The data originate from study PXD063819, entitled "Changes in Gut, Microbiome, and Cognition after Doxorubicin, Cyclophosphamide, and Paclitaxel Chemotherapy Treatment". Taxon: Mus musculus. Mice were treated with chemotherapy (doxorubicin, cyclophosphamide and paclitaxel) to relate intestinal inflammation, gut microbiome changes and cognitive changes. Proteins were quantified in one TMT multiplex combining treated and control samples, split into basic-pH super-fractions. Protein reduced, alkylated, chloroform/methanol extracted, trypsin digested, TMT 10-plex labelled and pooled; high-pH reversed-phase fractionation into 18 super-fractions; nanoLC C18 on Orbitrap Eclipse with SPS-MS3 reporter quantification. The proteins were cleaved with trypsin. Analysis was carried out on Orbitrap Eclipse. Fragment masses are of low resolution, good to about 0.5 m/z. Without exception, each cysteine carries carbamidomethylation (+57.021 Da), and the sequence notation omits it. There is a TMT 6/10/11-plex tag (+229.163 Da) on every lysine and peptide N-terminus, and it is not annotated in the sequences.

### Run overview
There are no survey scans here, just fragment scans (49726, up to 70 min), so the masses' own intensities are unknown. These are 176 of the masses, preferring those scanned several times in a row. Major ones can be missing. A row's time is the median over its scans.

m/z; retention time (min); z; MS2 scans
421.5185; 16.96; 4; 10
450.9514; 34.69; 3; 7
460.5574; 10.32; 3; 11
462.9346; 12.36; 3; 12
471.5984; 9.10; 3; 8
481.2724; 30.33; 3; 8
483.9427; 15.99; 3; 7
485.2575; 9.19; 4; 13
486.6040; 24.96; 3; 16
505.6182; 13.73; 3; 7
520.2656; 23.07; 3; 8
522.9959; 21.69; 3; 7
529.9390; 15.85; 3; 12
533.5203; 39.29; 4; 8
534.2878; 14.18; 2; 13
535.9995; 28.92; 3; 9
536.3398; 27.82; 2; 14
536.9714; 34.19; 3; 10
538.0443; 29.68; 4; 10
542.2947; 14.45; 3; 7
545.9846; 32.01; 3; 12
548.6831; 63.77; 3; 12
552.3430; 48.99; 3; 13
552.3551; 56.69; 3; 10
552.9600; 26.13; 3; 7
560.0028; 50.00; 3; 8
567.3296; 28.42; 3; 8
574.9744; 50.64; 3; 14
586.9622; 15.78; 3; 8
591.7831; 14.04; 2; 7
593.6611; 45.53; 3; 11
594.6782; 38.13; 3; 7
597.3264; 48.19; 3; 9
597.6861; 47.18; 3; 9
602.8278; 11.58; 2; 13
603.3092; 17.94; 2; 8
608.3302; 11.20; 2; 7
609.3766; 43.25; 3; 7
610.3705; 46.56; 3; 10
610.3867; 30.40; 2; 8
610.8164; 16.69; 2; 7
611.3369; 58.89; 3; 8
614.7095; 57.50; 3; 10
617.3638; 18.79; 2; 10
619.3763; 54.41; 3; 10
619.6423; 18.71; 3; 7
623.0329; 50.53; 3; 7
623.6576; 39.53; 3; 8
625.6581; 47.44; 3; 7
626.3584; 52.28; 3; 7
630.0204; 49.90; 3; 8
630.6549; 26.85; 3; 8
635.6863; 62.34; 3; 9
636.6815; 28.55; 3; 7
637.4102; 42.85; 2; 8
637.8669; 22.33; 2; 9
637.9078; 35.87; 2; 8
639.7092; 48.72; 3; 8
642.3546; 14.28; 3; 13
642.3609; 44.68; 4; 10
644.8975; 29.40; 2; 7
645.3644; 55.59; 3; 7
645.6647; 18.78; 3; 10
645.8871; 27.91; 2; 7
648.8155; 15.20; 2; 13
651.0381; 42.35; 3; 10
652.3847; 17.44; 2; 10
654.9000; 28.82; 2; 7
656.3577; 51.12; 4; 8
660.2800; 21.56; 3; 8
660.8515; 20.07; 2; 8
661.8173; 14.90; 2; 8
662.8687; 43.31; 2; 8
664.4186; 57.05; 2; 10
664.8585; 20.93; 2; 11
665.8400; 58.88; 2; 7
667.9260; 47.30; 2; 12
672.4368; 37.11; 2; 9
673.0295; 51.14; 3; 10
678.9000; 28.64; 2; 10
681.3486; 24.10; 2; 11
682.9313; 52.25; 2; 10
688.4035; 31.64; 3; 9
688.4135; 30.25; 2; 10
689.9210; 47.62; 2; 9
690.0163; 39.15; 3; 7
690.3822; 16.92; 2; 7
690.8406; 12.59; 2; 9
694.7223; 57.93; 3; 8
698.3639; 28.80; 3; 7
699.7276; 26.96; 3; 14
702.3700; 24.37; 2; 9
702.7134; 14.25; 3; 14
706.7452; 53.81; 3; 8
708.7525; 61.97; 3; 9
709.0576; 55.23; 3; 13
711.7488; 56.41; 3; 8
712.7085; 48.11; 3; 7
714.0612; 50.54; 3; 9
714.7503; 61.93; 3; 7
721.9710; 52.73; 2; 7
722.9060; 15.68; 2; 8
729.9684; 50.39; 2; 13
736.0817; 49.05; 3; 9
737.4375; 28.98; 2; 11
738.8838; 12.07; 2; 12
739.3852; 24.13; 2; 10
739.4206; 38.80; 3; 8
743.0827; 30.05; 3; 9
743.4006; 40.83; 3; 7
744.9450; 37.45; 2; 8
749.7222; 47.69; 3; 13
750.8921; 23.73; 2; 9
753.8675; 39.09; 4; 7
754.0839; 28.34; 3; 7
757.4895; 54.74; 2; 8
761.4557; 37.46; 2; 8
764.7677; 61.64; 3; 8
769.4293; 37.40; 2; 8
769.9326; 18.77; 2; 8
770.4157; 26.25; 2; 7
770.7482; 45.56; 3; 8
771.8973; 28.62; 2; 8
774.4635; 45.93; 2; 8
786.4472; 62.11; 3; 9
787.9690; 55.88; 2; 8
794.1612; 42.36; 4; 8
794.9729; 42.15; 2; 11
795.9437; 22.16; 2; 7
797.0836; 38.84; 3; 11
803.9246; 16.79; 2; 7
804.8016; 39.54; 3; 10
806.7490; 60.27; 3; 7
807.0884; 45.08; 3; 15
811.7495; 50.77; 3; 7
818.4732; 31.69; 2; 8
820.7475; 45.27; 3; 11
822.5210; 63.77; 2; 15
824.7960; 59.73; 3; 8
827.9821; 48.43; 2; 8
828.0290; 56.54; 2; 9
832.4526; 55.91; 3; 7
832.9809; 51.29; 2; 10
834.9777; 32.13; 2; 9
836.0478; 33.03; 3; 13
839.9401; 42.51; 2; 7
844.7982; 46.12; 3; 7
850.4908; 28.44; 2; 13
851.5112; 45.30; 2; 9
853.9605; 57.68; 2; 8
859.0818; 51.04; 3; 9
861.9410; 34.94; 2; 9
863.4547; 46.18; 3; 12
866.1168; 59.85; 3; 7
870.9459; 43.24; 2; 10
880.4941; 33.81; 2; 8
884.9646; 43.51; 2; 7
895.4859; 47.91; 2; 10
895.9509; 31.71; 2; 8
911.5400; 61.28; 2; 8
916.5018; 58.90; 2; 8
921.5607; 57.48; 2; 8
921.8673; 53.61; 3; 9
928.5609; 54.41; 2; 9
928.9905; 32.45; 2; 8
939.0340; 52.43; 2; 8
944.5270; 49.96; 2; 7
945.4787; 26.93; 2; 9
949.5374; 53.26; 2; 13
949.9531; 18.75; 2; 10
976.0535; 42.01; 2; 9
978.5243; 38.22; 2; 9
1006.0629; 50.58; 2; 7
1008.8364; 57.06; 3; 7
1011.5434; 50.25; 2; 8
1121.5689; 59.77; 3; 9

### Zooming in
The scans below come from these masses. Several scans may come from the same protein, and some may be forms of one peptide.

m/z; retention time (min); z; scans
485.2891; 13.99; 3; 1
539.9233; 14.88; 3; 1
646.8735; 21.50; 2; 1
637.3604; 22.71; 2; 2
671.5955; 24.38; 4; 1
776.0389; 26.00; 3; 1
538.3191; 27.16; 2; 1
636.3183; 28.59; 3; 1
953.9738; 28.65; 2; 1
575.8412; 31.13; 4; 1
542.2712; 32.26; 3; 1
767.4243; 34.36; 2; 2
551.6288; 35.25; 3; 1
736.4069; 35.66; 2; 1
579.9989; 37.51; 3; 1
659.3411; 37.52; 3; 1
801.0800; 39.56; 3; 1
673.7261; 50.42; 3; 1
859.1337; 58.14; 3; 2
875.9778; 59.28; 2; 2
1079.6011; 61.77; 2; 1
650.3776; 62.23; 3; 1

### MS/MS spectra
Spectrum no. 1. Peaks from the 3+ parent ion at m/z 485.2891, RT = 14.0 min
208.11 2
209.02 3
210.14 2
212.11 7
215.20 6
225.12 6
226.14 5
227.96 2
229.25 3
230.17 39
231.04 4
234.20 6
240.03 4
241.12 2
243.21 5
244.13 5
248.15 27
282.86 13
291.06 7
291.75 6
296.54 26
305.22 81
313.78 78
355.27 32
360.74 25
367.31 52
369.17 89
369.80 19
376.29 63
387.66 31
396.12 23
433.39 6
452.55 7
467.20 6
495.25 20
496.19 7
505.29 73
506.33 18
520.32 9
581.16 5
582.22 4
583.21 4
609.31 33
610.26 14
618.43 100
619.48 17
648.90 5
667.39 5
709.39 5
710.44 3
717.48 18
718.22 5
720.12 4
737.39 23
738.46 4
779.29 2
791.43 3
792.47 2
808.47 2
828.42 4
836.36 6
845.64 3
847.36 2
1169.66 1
Peak identities: 376.29 (y1+), 505.29 (y2+), 618.43 (y3+), 717.48 (y4+), 845.64 (y5+), 367.31 (b1+), 495.25 (b2+), 248.15 (b2++), 609.31 (b3+), 305.22 (b3++), 737.39 (b4+), 369.17 (b4++), 836.36 (b5+), 467.20 (a2+), 496.19 (b2+ M+1), 506.33 (y2+ M+1), 610.26 (b3+ M+1), 619.48 (y3+ M+1), 738.46 (b4+ M+1)
Proposed sequence: HQNQVLEK [high]
Protein: a variant or close relative of Cingulin (Cgn, P59242)

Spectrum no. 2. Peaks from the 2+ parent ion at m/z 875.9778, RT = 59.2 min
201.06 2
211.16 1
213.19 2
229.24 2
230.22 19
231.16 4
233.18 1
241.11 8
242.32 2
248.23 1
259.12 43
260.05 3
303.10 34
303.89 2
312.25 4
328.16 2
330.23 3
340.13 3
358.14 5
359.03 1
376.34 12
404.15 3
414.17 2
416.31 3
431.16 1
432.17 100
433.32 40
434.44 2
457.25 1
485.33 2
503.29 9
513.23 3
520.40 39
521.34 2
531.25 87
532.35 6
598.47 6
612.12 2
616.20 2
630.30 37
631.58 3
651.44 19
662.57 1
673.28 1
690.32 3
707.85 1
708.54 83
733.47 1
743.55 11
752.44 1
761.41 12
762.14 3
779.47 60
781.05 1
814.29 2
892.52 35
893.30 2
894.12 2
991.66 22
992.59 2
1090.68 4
Peak identities: 1090.68 (y10+), 358.14 (b1+), 330.23 (a1+), 359.03 (b1+ M+1)
Proposed sequence: QFRPAVYAGEVER [fairly high]
Protein: Uridine diphosphate glucose pyrophosphatase NUDT14 (Nudt14, Q9D142)

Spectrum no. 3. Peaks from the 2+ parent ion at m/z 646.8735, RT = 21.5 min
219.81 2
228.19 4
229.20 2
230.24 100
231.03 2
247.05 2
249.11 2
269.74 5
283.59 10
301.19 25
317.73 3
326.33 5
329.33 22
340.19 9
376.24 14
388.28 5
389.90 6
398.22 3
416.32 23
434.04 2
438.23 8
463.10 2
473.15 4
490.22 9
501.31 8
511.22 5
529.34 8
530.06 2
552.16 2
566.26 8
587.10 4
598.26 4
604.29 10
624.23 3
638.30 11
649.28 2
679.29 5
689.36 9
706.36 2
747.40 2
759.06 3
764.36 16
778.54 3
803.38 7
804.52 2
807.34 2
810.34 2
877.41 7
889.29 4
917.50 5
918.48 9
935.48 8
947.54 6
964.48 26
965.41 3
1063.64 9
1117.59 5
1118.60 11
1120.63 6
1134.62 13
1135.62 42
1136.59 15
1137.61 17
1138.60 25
Peak identities: 376.24 (y1+), 490.22 (y2+), 604.29 (y3+), 764.36 (y4+), 877.41 (y5+), 964.48 (y6+), 329.33 (b1+), 416.32 (b2+), 529.34 (b3+), 689.36 (b4+), 803.38 (b5+), 917.50 (b6+), 747.40 (y4-NH3+), 947.54 (y6-NH3+), 398.22 (b2-H2O+), 301.19 (a1+), 388.28 (a2+), 501.31 (a3+), 804.52 (b5+ M+1), 965.41 (y6+ M+1)
Proposed sequence: VSLCNNK [high]
Protein: Cation-independent mannose-6-phosphate receptor (Igf2r, Q07113) (or a close relative)

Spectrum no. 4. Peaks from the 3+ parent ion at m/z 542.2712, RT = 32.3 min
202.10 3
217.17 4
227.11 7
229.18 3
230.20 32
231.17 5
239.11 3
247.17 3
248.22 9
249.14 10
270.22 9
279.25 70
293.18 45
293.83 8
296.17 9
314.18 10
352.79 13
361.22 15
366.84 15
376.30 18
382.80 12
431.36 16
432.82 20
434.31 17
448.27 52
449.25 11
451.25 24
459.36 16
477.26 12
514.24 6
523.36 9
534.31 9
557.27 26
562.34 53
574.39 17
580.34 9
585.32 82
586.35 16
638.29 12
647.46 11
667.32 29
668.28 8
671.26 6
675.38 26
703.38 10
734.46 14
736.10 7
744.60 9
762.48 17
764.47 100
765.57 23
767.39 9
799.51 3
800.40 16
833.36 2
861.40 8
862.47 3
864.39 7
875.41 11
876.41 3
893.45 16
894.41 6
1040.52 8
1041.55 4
Peak identities: 523.36 (y5+), 764.47 (y7+), 382.80 (y7++), 675.38 (b5+), 861.40 (b7+), 431.36 (b7++), 580.34 (b10++), 448.27 (y4-H2O+), 449.25 (y4-H2O+ M+1), 765.57 (y7+ M+1), 862.47 (b7+ M+1)
Proposed sequence: GPM[+15.9949]GSEGIQGHPGR [very low]
Protein: Type IV collagen alpha 6 chain (Col4a6, Q9ESQ1), if the peptide is right

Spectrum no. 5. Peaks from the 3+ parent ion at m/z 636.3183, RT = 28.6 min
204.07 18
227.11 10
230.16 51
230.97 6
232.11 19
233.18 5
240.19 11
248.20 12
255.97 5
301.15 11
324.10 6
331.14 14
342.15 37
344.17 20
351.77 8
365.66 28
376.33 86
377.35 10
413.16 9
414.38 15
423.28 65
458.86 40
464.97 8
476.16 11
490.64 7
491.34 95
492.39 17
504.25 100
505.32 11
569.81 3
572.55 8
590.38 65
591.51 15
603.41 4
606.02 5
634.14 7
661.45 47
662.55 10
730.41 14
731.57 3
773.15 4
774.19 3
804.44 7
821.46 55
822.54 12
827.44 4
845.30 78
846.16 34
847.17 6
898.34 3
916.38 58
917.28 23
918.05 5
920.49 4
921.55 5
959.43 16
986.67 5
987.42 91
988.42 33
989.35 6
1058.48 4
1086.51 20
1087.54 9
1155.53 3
Peak identities: 376.33 (y1+), 491.34 (y2+), 590.38 (y3+), 661.45 (y4+), 331.14 (y4++), 821.46 (y5+), 920.49 (y6+), 344.17 (b1+), 504.25 (b2+), 301.15 (b3++), 730.41 (b4+), 365.66 (b4++), 845.30 (b5+), 423.28 (b5++), 916.38 (b6+), 458.86 (b6++), 987.42 (b7+), 1086.51 (b8+), 804.44 (y5-NH3+), 827.44 (b5-H2O+), 898.34 (b6-H2O+), 476.16 (a2+), 377.35 (y1+ M+1), 492.39 (y2+ M+1), 505.32 (b2+ M+1), 591.51 (y3+ M+1), 662.55 (y4+ M+1), 731.57 (b4+ M+1), 822.54 (y5+ M+1), 846.16 (b5+ M+1), 917.28 (b6+ M+1), 988.42 (b7+ M+1), 1087.54 (b8+ M+1)
Proposed sequence: NCPEDAAVCAVDK [high]
Protein: Cation-independent mannose-6-phosphate receptor (Igf2r, Q07113)

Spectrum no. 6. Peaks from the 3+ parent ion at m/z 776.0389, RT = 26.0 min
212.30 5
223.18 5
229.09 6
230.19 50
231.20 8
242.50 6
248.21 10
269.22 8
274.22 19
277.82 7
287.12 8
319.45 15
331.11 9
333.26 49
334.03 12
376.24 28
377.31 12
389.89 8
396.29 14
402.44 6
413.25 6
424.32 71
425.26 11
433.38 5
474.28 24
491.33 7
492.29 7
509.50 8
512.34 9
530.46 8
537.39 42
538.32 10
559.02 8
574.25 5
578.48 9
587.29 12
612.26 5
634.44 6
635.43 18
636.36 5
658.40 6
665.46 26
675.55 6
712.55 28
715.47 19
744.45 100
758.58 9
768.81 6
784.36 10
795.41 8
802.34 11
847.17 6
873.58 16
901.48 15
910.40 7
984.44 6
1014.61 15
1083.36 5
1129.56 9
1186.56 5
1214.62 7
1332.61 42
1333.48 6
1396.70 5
Peak identities: 376.24 (y1+), 491.33 (y2+), 578.48 (y3+), 635.43 (y4+), 795.41 (y5+), 910.40 (y6+), 287.12 (b1+), 424.32 (b2+), 537.39 (b3+), 269.22 (b3++), 665.46 (b4+), 333.26 (b4++), 389.89 (b5++), 433.38 (b6++), 1129.56 (b8+), 474.28 (y2-NH3+), 396.29 (a2+), 425.26 (b2+ M+1), 538.32 (b3+ M+1), 636.36 (y4+ M+1)
Proposed sequence: GHIQLSYTDGDDCGSDK [high]
Protein: Cation-independent mannose-6-phosphate receptor (Igf2r, Q07113)

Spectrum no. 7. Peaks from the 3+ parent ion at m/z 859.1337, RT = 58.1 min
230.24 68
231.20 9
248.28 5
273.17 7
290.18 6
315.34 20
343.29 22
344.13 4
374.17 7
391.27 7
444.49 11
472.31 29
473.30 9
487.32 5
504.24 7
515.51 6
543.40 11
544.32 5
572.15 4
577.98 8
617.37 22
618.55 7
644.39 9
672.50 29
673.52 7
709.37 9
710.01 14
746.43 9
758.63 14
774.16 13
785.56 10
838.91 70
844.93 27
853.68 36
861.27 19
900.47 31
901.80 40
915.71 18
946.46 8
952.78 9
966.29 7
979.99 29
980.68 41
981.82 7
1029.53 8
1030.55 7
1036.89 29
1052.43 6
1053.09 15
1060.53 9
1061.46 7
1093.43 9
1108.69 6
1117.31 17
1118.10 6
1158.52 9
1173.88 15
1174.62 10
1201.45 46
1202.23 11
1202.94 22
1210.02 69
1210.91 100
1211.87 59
Peak identities: 290.18 (y2+), 391.27 (y3+), 504.24 (y4+), 617.37 (y5+), 746.43 (y6+), 946.46 (y8+), 1060.53 (y9+), 709.37 (y10++), 774.16 (y11++), 838.91 (y12++), 952.78 (y14++), 1052.43 (y16++), 1117.31 (y17++), 343.29 (b1+), 472.31 (b2+), 543.40 (b3+), 785.56 (b5+), 900.47 (b6+), 1029.53 (b7+), 1158.52 (b8+), 758.63 (b9++), 915.71 (b12++), 979.99 (b13++), 1036.89 (b14++), 1093.43 (b15++), 1201.45 (b17++), 273.17 (y2-NH3+), 487.32 (y4-NH3+), 315.34 (a1+), 644.39 (a4+), 672.50 (b4+ or y15-H2O+++), 473.30 (b2+ M+1), 618.55 (y5+ M+1), 1061.46 (y9+ M+1)
Proposed sequence: LEAELDEEKNTVELLTDR [high]
Protein: Cingulin (Cgn, P59242)

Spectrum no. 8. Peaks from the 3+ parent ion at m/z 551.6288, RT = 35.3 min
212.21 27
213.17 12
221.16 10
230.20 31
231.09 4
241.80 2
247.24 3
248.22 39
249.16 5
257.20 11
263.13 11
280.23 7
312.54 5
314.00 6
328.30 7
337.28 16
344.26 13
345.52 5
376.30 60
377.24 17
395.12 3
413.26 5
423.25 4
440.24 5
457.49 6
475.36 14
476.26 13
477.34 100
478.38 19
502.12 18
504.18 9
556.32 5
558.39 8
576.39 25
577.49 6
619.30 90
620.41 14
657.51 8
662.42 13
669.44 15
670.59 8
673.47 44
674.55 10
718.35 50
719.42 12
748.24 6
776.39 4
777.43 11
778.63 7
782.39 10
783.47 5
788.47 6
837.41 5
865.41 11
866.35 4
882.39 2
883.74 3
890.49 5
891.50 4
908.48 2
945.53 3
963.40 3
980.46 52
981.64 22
Peak identities: 376.30 (y1+), 477.34 (y2+), 576.39 (y3+), 673.47 (y4+), 337.28 (y4++), 788.47 (y5+), 344.26 (b1+), 504.18 (b2+), 619.30 (b3+), 718.35 (b4+), 865.41 (b5+), 980.46 (b6+), 558.39 (y3-H2O+), 963.40 (b6-NH3+), 377.24 (y1+ M+1), 478.38 (y2+ M+1), 577.49 (y3+ M+1), 620.41 (b3+ M+1), 674.55 (y4+ M+1), 719.42 (b4+ M+1), 866.35 (b5+ M+1), 981.64 (b6+ M+1)
Proposed sequence: NCDVFDPVTK [high]
Protein: Influenza virus NS1A-binding protein homolog (Ivns1abp, Q920Q8)

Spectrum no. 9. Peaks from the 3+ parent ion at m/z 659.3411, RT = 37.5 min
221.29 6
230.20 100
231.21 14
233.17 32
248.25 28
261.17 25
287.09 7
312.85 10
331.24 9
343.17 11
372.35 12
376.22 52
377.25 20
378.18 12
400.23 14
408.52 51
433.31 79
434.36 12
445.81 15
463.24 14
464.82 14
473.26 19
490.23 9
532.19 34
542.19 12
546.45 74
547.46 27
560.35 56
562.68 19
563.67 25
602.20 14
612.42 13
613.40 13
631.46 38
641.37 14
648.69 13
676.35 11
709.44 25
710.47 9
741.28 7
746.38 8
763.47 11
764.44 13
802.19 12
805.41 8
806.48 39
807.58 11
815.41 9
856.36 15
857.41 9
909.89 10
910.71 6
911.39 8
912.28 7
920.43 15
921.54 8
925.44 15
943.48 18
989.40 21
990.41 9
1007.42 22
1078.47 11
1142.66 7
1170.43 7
Peak identities: 376.22 (y1+), 433.31 (y2+), 546.45 (y3+), 709.44 (y4+), 806.48 (y5+), 287.09 (b1+), 400.23 (b2+), 676.35 (b4+), 805.41 (b5+), 920.43 (b6+), 1007.42 (b7+), 1170.43 (b8+), 989.40 (b7-H2O+), 763.47 (b11-H2O++), 372.35 (a2+), 434.36 (y2+ M+1), 547.46 (y3+ M+1), 710.47 (y4+ M+1), 807.58 (y5+ M+1), 921.54 (b6+ M+1), 990.41 (b7-H2O+ M+1)
Proposed sequence: GIM[+15.9949]EEDSYPYIGK [high]
Protein: Pro-cathepsin H (Ctsh, P49935)

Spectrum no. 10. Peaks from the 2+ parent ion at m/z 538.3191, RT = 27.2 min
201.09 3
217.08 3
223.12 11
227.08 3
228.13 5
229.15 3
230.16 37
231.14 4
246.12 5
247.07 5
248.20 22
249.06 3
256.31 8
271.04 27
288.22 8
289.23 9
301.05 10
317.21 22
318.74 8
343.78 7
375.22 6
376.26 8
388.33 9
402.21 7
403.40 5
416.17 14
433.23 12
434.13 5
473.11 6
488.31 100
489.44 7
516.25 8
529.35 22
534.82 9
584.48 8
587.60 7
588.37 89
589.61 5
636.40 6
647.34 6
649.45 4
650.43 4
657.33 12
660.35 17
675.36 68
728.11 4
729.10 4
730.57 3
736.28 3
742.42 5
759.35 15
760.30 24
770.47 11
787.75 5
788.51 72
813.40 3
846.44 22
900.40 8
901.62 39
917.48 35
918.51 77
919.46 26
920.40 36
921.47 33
Peak identities: 288.22 (y2+), 488.31 (y4+), 660.35 (y6+), 759.35 (y7+), 317.21 (b1+), 416.17 (b2+), 588.37 (b4+), 675.36 (b5+), 788.51 (b6+), 901.62 (b7+), 742.42 (y7-NH3+), 657.33 (b5-H2O+), 770.47 (b6-H2O+), 289.23 (a1+), 388.33 (a2+), 647.34 (a5+), 529.35 (prec-H2O++), 489.44 (y4+ M+1)
Proposed sequence: SVGDSLLR [high]
Protein: Cation-independent mannose-6-phosphate receptor (Igf2r, Q07113)

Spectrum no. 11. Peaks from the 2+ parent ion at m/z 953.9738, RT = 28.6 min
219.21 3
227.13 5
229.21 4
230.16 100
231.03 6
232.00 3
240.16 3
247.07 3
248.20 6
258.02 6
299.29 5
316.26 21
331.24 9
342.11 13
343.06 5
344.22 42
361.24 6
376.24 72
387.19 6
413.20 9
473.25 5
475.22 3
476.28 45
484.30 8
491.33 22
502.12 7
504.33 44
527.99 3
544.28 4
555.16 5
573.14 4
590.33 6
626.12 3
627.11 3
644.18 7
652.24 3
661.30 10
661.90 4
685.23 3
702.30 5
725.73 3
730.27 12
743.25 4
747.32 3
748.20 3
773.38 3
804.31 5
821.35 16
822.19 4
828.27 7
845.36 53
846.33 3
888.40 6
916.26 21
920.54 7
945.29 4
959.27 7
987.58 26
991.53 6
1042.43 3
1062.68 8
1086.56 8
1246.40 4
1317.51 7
Same neutral mass as scan 5, at another charge and at about the same time. Shared peaks include that scan's b7+, b8+, y1+, y2+, y3+, y4+, y5+ and y6+.
Peak identities: 376.24 (y1+), 491.33 (y2+), 590.33 (y3+), 661.30 (y4+), 821.35 (y5+), 920.54 (y6+), 991.53 (y7+), 1062.68 (y8+), 344.22 (b1+), 504.33 (b2+), 730.27 (b4+), 845.36 (b5+), 916.26 (b6+), 987.58 (b7+), 1086.56 (b8+), 1246.40 (b9+), 1317.51 (b10+), 473.25 (y2-H2O+), 828.27 (b5-NH3+), 316.26 (a1+), 476.28 (a2+), 888.40 (a6+), 822.19 (y5+ M+1), 846.33 (b5+ M+1)
Proposed sequence: NCPEDAAVCAVDK [high]
Protein: Cation-independent mannose-6-phosphate receptor (Igf2r, Q07113)

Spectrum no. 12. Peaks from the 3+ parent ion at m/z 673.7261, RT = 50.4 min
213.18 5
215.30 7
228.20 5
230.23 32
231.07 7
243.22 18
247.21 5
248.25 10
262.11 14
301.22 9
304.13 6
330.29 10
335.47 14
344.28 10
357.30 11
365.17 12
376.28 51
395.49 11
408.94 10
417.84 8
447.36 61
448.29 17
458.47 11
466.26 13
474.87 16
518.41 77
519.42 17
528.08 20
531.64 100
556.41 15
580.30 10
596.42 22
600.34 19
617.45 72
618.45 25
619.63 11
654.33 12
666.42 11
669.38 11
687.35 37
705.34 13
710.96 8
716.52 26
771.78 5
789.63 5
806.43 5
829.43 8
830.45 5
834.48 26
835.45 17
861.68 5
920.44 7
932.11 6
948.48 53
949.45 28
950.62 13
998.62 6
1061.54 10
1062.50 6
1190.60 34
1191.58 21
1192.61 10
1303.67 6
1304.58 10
Peak identities: 376.28 (y1+), 447.36 (y2+), 518.41 (y3+), 617.45 (y4+), 716.52 (y5+), 301.22 (b1+), 600.34 (b4+), 687.35 (b5+), 344.28 (b5++), 834.48 (b6+), 417.84 (b6++), 948.48 (b7+), 474.87 (b7++), 1061.54 (b8+), 531.64 (b8++), 1190.60 (b9+), 1303.67 (b10+), 669.38 (b5-H2O+), 330.29 (a2+), 806.43 (a6+), 448.29 (y2+ M+1), 519.42 (y3+ M+1), 618.45 (y4+ M+1), 835.45 (b6+ M+1), 949.45 (b7+ M+1), 1062.50 (b8+ M+1), 1191.58 (b9+ M+1)
Proposed sequence: AGQNSFNLELVVAAK [high]
Protein: Palladin (Palld, Q9ET54)

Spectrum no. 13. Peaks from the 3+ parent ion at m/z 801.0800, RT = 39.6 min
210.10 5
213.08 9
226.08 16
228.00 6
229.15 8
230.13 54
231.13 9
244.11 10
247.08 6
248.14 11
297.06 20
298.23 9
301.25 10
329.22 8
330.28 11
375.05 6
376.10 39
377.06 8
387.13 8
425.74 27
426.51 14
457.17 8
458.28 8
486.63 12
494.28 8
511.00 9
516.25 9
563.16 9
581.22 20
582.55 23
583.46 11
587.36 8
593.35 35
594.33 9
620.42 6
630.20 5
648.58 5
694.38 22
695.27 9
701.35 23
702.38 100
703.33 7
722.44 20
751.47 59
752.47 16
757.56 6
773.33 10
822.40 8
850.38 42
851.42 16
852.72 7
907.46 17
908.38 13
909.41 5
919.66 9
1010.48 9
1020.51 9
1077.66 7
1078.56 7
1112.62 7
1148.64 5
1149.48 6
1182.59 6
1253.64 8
Peak identities: 376.10 (y1+), 593.35 (y3+), 297.06 (y3++), 722.44 (y4+), 907.46 (y6+), 1020.51 (y7+), 511.00 (y7++), 1077.66 (y8+), 1148.64 (y9+), 494.28 (b2+), 581.22 (b3+), 694.38 (b4+), 751.47 (b5+), 1010.48 (b7+), 1182.59 (b9+), 1253.64 (b10+), 563.16 (b3-H2O+), 822.40 (a6+), 425.74 (y5++ or b6++), 850.38 (y5+ or b6+), 377.06 (y1+ M+1), 594.33 (y3+ M+1), 695.27 (b4+ M+1), 752.47 (b5+ M+1)
Proposed sequence: TYSIGVCTAAAGLGQEGCK [high]
Protein: Cation-independent mannose-6-phosphate receptor (Igf2r, Q07113)

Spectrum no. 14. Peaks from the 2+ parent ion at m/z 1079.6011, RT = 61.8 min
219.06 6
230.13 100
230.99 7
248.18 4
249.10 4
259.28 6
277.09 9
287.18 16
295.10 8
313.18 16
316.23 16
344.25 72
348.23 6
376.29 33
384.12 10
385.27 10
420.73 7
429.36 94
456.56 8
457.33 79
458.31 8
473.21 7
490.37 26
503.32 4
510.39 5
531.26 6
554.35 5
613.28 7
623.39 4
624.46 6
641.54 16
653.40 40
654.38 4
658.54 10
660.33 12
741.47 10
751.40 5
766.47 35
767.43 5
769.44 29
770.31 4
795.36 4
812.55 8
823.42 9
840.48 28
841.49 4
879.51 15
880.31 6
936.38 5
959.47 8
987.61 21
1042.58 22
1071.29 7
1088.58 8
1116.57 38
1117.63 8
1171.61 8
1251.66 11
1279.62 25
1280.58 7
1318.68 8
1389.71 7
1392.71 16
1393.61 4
Peak identities: 376.29 (y1+), 490.37 (y2+), 653.40 (y3+), 766.47 (y4+), 879.51 (y5+), 1042.58 (y6+), 1171.61 (y7+), 1318.68 (y8+), 660.33 (y8++), 1389.71 (y9+), 287.18 (b1+), 344.25 (b2+), 457.33 (b3+), 554.35 (b4+), 641.54 (b5+), 769.44 (b6+), 840.48 (b7+), 987.61 (b8+), 1116.57 (b9+), 1279.62 (b10+), 1392.71 (b11+), 473.21 (y2-NH3+), 623.39 (b5-H2O+), 751.40 (b6-H2O+), 823.42 (b7-NH3+), 259.28 (a1+), 316.23 (a2+), 429.36 (a3+), 741.47 (a6+), 959.47 (a8+), 1088.58 (a9+), 1251.66 (a10+), 458.31 (b3+ M+1), 654.38 (y3+ M+1), 767.43 (y4+ M+1), 770.31 (b6+ M+1), 841.49 (b7+ M+1), 880.31 (y5+ M+1), 1117.63 (b9+ M+1), 1280.58 (b10+ M+1), 1393.61 (b11+ M+1)
Proposed sequence: GGLPSQAFEYILYNK [high]
Protein: Pro-cathepsin H (Ctsh, P49935)

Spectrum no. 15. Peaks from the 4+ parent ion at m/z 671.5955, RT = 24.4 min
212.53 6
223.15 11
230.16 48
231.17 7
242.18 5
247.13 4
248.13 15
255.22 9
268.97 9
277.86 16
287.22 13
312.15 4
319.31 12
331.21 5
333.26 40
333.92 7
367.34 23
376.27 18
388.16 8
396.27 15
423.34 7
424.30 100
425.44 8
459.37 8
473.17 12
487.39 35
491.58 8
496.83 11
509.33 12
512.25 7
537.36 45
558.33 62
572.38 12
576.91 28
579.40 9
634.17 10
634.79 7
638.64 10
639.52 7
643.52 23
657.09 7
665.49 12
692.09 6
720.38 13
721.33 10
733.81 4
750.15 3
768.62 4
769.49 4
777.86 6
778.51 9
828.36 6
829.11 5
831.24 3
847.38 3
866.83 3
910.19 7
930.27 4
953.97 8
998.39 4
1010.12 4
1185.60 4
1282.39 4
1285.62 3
Compared with scan 6, this peptide measures about 357.26 Da heavier. The peaks in common include scan 6's b1+, b2+, b3+, b4+, b4++ and y1+.
Peak identities: 376.27 (y1+), 367.34 (y2++), 496.83 (y5++), 576.91 (y6++), 692.09 (y8++), 720.38 (y9++), 777.86 (y10++), 828.36 (y11++), 1010.12 (y14++), 287.22 (b1+), 424.30 (b2+), 537.36 (b3+), 665.49 (b4+), 333.26 (b4++), 778.51 (b5+), 396.27 (a2+), 509.33 (a3+), 425.44 (b2+ M+1)
Proposed sequence: GHIQLSYTDGDDCGSDKK [high]
Protein: Cation-independent mannose-6-phosphate receptor (Igf2r, Q07113)

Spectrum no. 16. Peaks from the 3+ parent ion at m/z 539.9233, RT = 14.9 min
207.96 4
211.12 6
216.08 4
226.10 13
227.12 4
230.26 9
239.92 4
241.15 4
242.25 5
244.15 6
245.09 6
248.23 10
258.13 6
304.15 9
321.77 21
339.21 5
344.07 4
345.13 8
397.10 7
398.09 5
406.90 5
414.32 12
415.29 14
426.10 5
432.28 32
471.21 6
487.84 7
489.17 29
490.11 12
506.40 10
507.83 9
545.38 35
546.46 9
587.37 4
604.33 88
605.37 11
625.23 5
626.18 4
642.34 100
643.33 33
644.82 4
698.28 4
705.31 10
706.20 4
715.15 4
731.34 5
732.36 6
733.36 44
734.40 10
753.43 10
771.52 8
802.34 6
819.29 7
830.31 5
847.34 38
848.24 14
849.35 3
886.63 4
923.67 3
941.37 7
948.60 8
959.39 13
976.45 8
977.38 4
Peak identities: 304.15 (y2+), 545.38 (y4+), 642.34 (y5+), 321.77 (y5++), 771.52 (y6+), 507.83 (y8++), 604.33 (b4+), 733.36 (b5+), 847.34 (b6+), 976.45 (b7+), 753.43 (y6-H2O+), 959.39 (b7-NH3+), 414.32 (b2-H2O+ or y3-H2O+), 415.29 (b6-H2O++ or y3-NH3+), 432.28 (y3+ or b2+), 489.17 (b3+ or b7++), 546.46 (y4+ M+1), 605.37 (b4+ M+1), 643.33 (y5+ M+1), 734.40 (b5+ M+1), 848.24 (b6+ M+1), 977.38 (b7+ M+1)
Proposed sequence: DSGDENEPIQER [high]
Protein: Palladin (Palld, Q9ET54)

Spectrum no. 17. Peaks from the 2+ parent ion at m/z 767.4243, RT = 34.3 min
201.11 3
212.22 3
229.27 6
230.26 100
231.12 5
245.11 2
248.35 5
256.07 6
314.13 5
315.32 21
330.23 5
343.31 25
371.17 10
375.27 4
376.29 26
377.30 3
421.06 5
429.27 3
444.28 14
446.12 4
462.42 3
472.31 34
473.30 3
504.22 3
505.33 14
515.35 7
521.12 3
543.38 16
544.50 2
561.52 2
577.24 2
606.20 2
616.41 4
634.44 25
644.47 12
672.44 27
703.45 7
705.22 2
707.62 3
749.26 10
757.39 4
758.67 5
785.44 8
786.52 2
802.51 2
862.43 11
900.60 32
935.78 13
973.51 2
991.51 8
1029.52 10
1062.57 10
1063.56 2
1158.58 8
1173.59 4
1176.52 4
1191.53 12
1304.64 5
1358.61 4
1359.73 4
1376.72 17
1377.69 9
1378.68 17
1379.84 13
Compared with scan 7, this peptide measures about 1041.55 Da lighter. Recurring here: that scan's b1+, b2+, b3+, b5+, b6+, b7+ and b8+.
Peak identities: 376.29 (y1+), 505.33 (y2+), 634.44 (y3+), 749.26 (y4+), 375.27 (y4++), 862.43 (y5+), 991.51 (y6+), 1062.57 (y7+), 1191.53 (y8+), 343.31 (b1+), 472.31 (b2+), 543.38 (b3+), 672.44 (b4+), 785.44 (b5+), 900.60 (b6+), 1029.52 (b7+), 1158.58 (b8+), 616.41 (y3-H2O+), 973.51 (y6-H2O+), 1173.59 (y8-H2O+), 315.32 (a1+), 444.28 (a2+), 515.35 (a3+), 644.47 (a4+), 377.30 (y1+ M+1), 473.30 (b2+ M+1), 544.50 (b3+ M+1), 786.52 (b5+ M+1), 1063.56 (y7+ M+1)
Proposed sequence: LEAELDEEK [high]
Protein: Cingulin (Cgn, P59242)

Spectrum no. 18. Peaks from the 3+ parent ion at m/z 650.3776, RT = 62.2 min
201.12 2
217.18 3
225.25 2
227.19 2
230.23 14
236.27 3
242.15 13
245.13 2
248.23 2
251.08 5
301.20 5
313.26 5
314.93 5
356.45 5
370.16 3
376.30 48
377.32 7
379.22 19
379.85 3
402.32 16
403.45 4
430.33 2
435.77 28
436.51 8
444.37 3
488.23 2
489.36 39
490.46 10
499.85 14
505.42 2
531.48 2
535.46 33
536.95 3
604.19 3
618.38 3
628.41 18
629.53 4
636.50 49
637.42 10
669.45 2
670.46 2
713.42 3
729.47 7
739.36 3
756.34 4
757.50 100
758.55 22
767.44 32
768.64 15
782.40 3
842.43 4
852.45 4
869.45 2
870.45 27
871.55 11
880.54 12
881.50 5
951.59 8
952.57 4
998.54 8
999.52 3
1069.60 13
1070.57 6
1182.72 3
Peak identities: 376.30 (y1+), 489.36 (y2+), 636.50 (y3+), 767.44 (y4+), 880.54 (y5+), 951.59 (y6+), 301.20 (b1+), 402.32 (b2+), 628.41 (b4+), 757.50 (b5+), 379.22 (b5++), 870.45 (b6+), 435.77 (b6++), 998.54 (b7+), 499.85 (b7++), 1069.60 (b8+), 535.46 (b8++), 1182.72 (b9+), 618.38 (y3-H2O+), 739.36 (b5-H2O+), 852.45 (b6-H2O+), 377.32 (y1+ M+1), 403.45 (b2+ M+1), 490.46 (y2+ M+1), 629.53 (b4+ M+1), 637.42 (y3+ M+1), 758.55 (b5+ M+1), 871.55 (b6+ M+1), 881.50 (y5+ M+1), 952.57 (y6+ M+1), 999.52 (b7+ M+1), 1070.57 (b8+ M+1)
Proposed sequence: ATPEEIQALMFLK [high]
Protein: Polyamine deacetylase HDAC10 (Hdac10, Q6P3E7)

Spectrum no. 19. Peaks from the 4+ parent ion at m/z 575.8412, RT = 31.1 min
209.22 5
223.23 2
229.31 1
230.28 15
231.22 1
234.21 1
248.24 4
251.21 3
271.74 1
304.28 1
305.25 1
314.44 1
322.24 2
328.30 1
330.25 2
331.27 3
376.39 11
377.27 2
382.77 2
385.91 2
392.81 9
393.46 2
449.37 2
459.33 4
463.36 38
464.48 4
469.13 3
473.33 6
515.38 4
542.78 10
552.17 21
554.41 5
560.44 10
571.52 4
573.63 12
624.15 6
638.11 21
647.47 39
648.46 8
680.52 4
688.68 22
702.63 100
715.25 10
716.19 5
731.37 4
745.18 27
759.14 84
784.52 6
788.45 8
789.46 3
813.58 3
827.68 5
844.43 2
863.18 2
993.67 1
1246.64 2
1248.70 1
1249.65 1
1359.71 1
Peak identities: 376.39 (y1+), 463.36 (y2+), 647.47 (y4+), 784.52 (y5+), 392.81 (y5++), 449.37 (y6++), 331.27 (b1+), 459.33 (b2+), 230.28 (b2++), 560.44 (b3+), 788.45 (b5+), 573.63 (b6++), 638.11 (b7++), 702.63 (b8++), 759.14 (b9++), 827.68 (b10++), 552.17 (b10+++), 863.18 (b11++), 571.52 (prec-H2O++++), 377.27 (y1+ M+1), 464.48 (y2+ M+1), 648.46 (y4+ M+1), 789.46 (b5+ M+1)
Proposed sequence: TQTLDKEELHALSK [high]
Protein: Polyamine deacetylase HDAC10 (Hdac10, Q6P3E7)

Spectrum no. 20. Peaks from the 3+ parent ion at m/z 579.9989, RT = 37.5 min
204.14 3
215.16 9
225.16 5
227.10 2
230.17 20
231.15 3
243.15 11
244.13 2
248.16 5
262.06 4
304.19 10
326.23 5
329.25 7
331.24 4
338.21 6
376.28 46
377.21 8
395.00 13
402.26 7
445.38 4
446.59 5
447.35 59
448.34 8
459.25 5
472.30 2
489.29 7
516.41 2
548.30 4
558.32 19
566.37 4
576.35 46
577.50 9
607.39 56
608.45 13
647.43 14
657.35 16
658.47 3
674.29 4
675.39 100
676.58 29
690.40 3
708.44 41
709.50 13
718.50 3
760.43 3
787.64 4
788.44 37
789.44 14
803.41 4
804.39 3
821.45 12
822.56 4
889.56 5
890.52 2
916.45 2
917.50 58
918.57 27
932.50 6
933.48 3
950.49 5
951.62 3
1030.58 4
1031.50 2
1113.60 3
Peak identities: 376.28 (y1+), 447.35 (y2+), 607.39 (y3+), 304.19 (y3++), 708.44 (y4+), 821.45 (y5+), 950.49 (y6+), 331.24 (b1+), 402.26 (b2+), 489.29 (b3+), 576.35 (b4+), 675.39 (b5+), 788.44 (b6+), 395.00 (b6++), 917.50 (b7+), 459.25 (b7++), 1030.58 (b8+), 566.37 (b9++), 690.40 (y4-H2O+), 803.41 (y5-H2O+), 932.50 (y6-H2O+), 558.32 (b4-H2O+), 657.35 (b5-H2O+), 1113.60 (b9-H2O+), 548.30 (a4+), 647.43 (a5+), 377.21 (y1+ M+1), 448.34 (y2+ M+1), 577.50 (b4+ M+1), 608.45 (y3+ M+1), 658.47 (b5-H2O+ M+1), 676.58 (b5+ M+1), 709.50 (y4+ M+1), 789.44 (b6+ M+1), 804.39 (y5-H2O+ M+1), 822.56 (y5+ M+1), 918.57 (b7+ M+1), 951.62 (y6+ M+1), 1031.50 (b8+ M+1)
Proposed sequence: TASSVIELTCAK [high]
Protein: Cation-independent mannose-6-phosphate receptor (Igf2r, Q07113)

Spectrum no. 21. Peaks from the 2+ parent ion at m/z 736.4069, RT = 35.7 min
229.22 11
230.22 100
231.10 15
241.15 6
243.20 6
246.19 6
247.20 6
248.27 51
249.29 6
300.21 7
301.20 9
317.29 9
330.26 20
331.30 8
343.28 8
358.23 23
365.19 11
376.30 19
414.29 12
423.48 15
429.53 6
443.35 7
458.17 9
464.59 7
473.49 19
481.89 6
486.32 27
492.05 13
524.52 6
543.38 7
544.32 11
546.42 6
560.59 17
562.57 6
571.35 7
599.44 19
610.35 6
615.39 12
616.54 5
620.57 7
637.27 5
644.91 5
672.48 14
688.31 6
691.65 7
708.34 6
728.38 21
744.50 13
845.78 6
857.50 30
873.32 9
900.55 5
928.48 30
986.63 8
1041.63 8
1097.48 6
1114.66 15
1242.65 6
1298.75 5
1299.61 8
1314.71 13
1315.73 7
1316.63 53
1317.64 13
Peak identities: 246.19 (y2+), 317.29 (y3+), 544.32 (y5+), 615.39 (y6+), 744.50 (y7+), 986.63 (y9+), 1114.66 (y10+), 358.23 (b1+), 486.32 (b2+), 599.44 (b3+), 728.38 (b4+), 857.50 (b5+), 928.48 (b6+), 1041.63 (b7+), 229.22 (y2-NH3+), 300.21 (y3-NH3+), 414.29 (y4-NH3+), 330.26 (a1+), 571.35 (a3+), 900.55 (a6+), 616.54 (y6+ M+1)
Proposed sequence: QQLEEALNAAR [high]
Protein: a variant or close relative of Cingulin (Cgn, P59242)

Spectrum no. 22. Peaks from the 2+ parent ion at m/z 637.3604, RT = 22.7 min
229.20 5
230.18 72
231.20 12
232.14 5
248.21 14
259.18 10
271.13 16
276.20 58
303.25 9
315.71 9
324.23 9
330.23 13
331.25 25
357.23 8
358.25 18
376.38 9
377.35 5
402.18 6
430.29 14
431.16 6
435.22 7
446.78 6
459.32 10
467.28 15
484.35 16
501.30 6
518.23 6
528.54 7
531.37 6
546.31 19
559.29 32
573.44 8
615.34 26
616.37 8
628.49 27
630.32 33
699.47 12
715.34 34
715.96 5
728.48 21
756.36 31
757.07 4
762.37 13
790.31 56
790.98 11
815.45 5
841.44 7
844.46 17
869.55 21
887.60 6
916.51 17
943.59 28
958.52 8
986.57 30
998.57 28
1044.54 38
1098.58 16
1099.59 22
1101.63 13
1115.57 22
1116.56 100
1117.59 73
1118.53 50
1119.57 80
Peak identities: 484.35 (y4+), 715.34 (y6+), 358.25 (y6++), 844.46 (y7+), 943.59 (y8+), 331.25 (b1+), 430.29 (b2+), 559.29 (b3+), 630.32 (b4+), 790.31 (b5+), 887.60 (b6+), 986.57 (b7+), 1099.59 (b8+), 271.13 (y2-NH3+), 467.28 (y4-NH3+), 303.25 (a1+), 402.18 (a2+), 531.37 (a3+), 762.37 (a5+), 958.52 (a7+), 628.49 (prec-H2O++)
Proposed sequence: TVEACPVIR [high]
Protein: Cation-independent mannose-6-phosphate receptor (Igf2r, Q07113)

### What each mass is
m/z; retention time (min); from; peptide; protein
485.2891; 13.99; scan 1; HQNQVLEK; a variant or close relative of Cgn
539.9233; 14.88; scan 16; DSGDENEPIQER; Palld
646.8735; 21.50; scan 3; VSLCNNK; Igf2r (or a close relative)
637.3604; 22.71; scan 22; TVEACPVIR; Igf2r
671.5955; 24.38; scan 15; GHIQLSYTDGDDCGSDKK; Igf2r
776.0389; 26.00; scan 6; GHIQLSYTDGDDCGSDK; Igf2r
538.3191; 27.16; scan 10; SVGDSLLR; Igf2r
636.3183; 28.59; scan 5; NCPEDAAVCAVDK; Igf2r
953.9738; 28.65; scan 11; NCPEDAAVCAVDK; Igf2r
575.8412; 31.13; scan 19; TQTLDKEELHALSK; Hdac10
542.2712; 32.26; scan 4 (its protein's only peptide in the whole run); GPM[+15.9949]GSEGIQGHPGR (only a guess); Col4a6, if the peptide is right (rests on one peptide)
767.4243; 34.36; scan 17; LEAELDEEK; Cgn
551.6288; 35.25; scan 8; NCDVFDPVTK; Ivns1abp
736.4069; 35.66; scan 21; QQLEEALNAAR; a variant or close relative of Cgn
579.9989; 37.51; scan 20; TASSVIELTCAK; Igf2r
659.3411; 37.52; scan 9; GIM[+15.9949]EEDSYPYIGK; Ctsh
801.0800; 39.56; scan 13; TYSIGVCTAAAGLGQEGCK; Igf2r
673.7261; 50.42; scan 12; AGQNSFNLELVVAAK; Palld
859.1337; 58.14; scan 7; LEAELDEEKNTVELLTDR; Cgn
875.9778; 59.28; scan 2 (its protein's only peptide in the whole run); QFRPAVYAGEVER; Nudt14 (rests on one peptide)
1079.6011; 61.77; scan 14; GGLPSQAFEYILYNK; Ctsh
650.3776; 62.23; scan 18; ATPEEIQALMFLK; Hdac10

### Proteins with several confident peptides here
- Scans 1, 7, 17 and 21: 4 peptides of Cingulin (Cgn, P59242) or of its close relatives.
- Scans 3, 5, 6, 10, 11, 13, 15, 20 and 22: 8 peptides of Cation-independent mannose-6-phosphate receptor (Igf2r, Q07113). These scans cover residues 90-97, 366-372, 524-536, 554-571, 1206-1214, 1826-1844 and 2080-2091 of its 2483 residues. 1 of the peptides could also come from a close relative.
- Scans 9 and 14: 2 peptides of Pro-cathepsin H (Ctsh, P49935). These scans cover residues 181-208 of its 333 residues.
- Scans 12 and 16: 2 peptides of Palladin (Palld, Q9ET54). These scans cover residues 1145-1156 and 1239-1253 of its 1408 residues.
- Scans 18 and 19: 2 peptides of Polyamine deacetylase HDAC10 (Hdac10, Q6P3E7). These scans cover residues 75-88 and 637-649 of its 666 residues.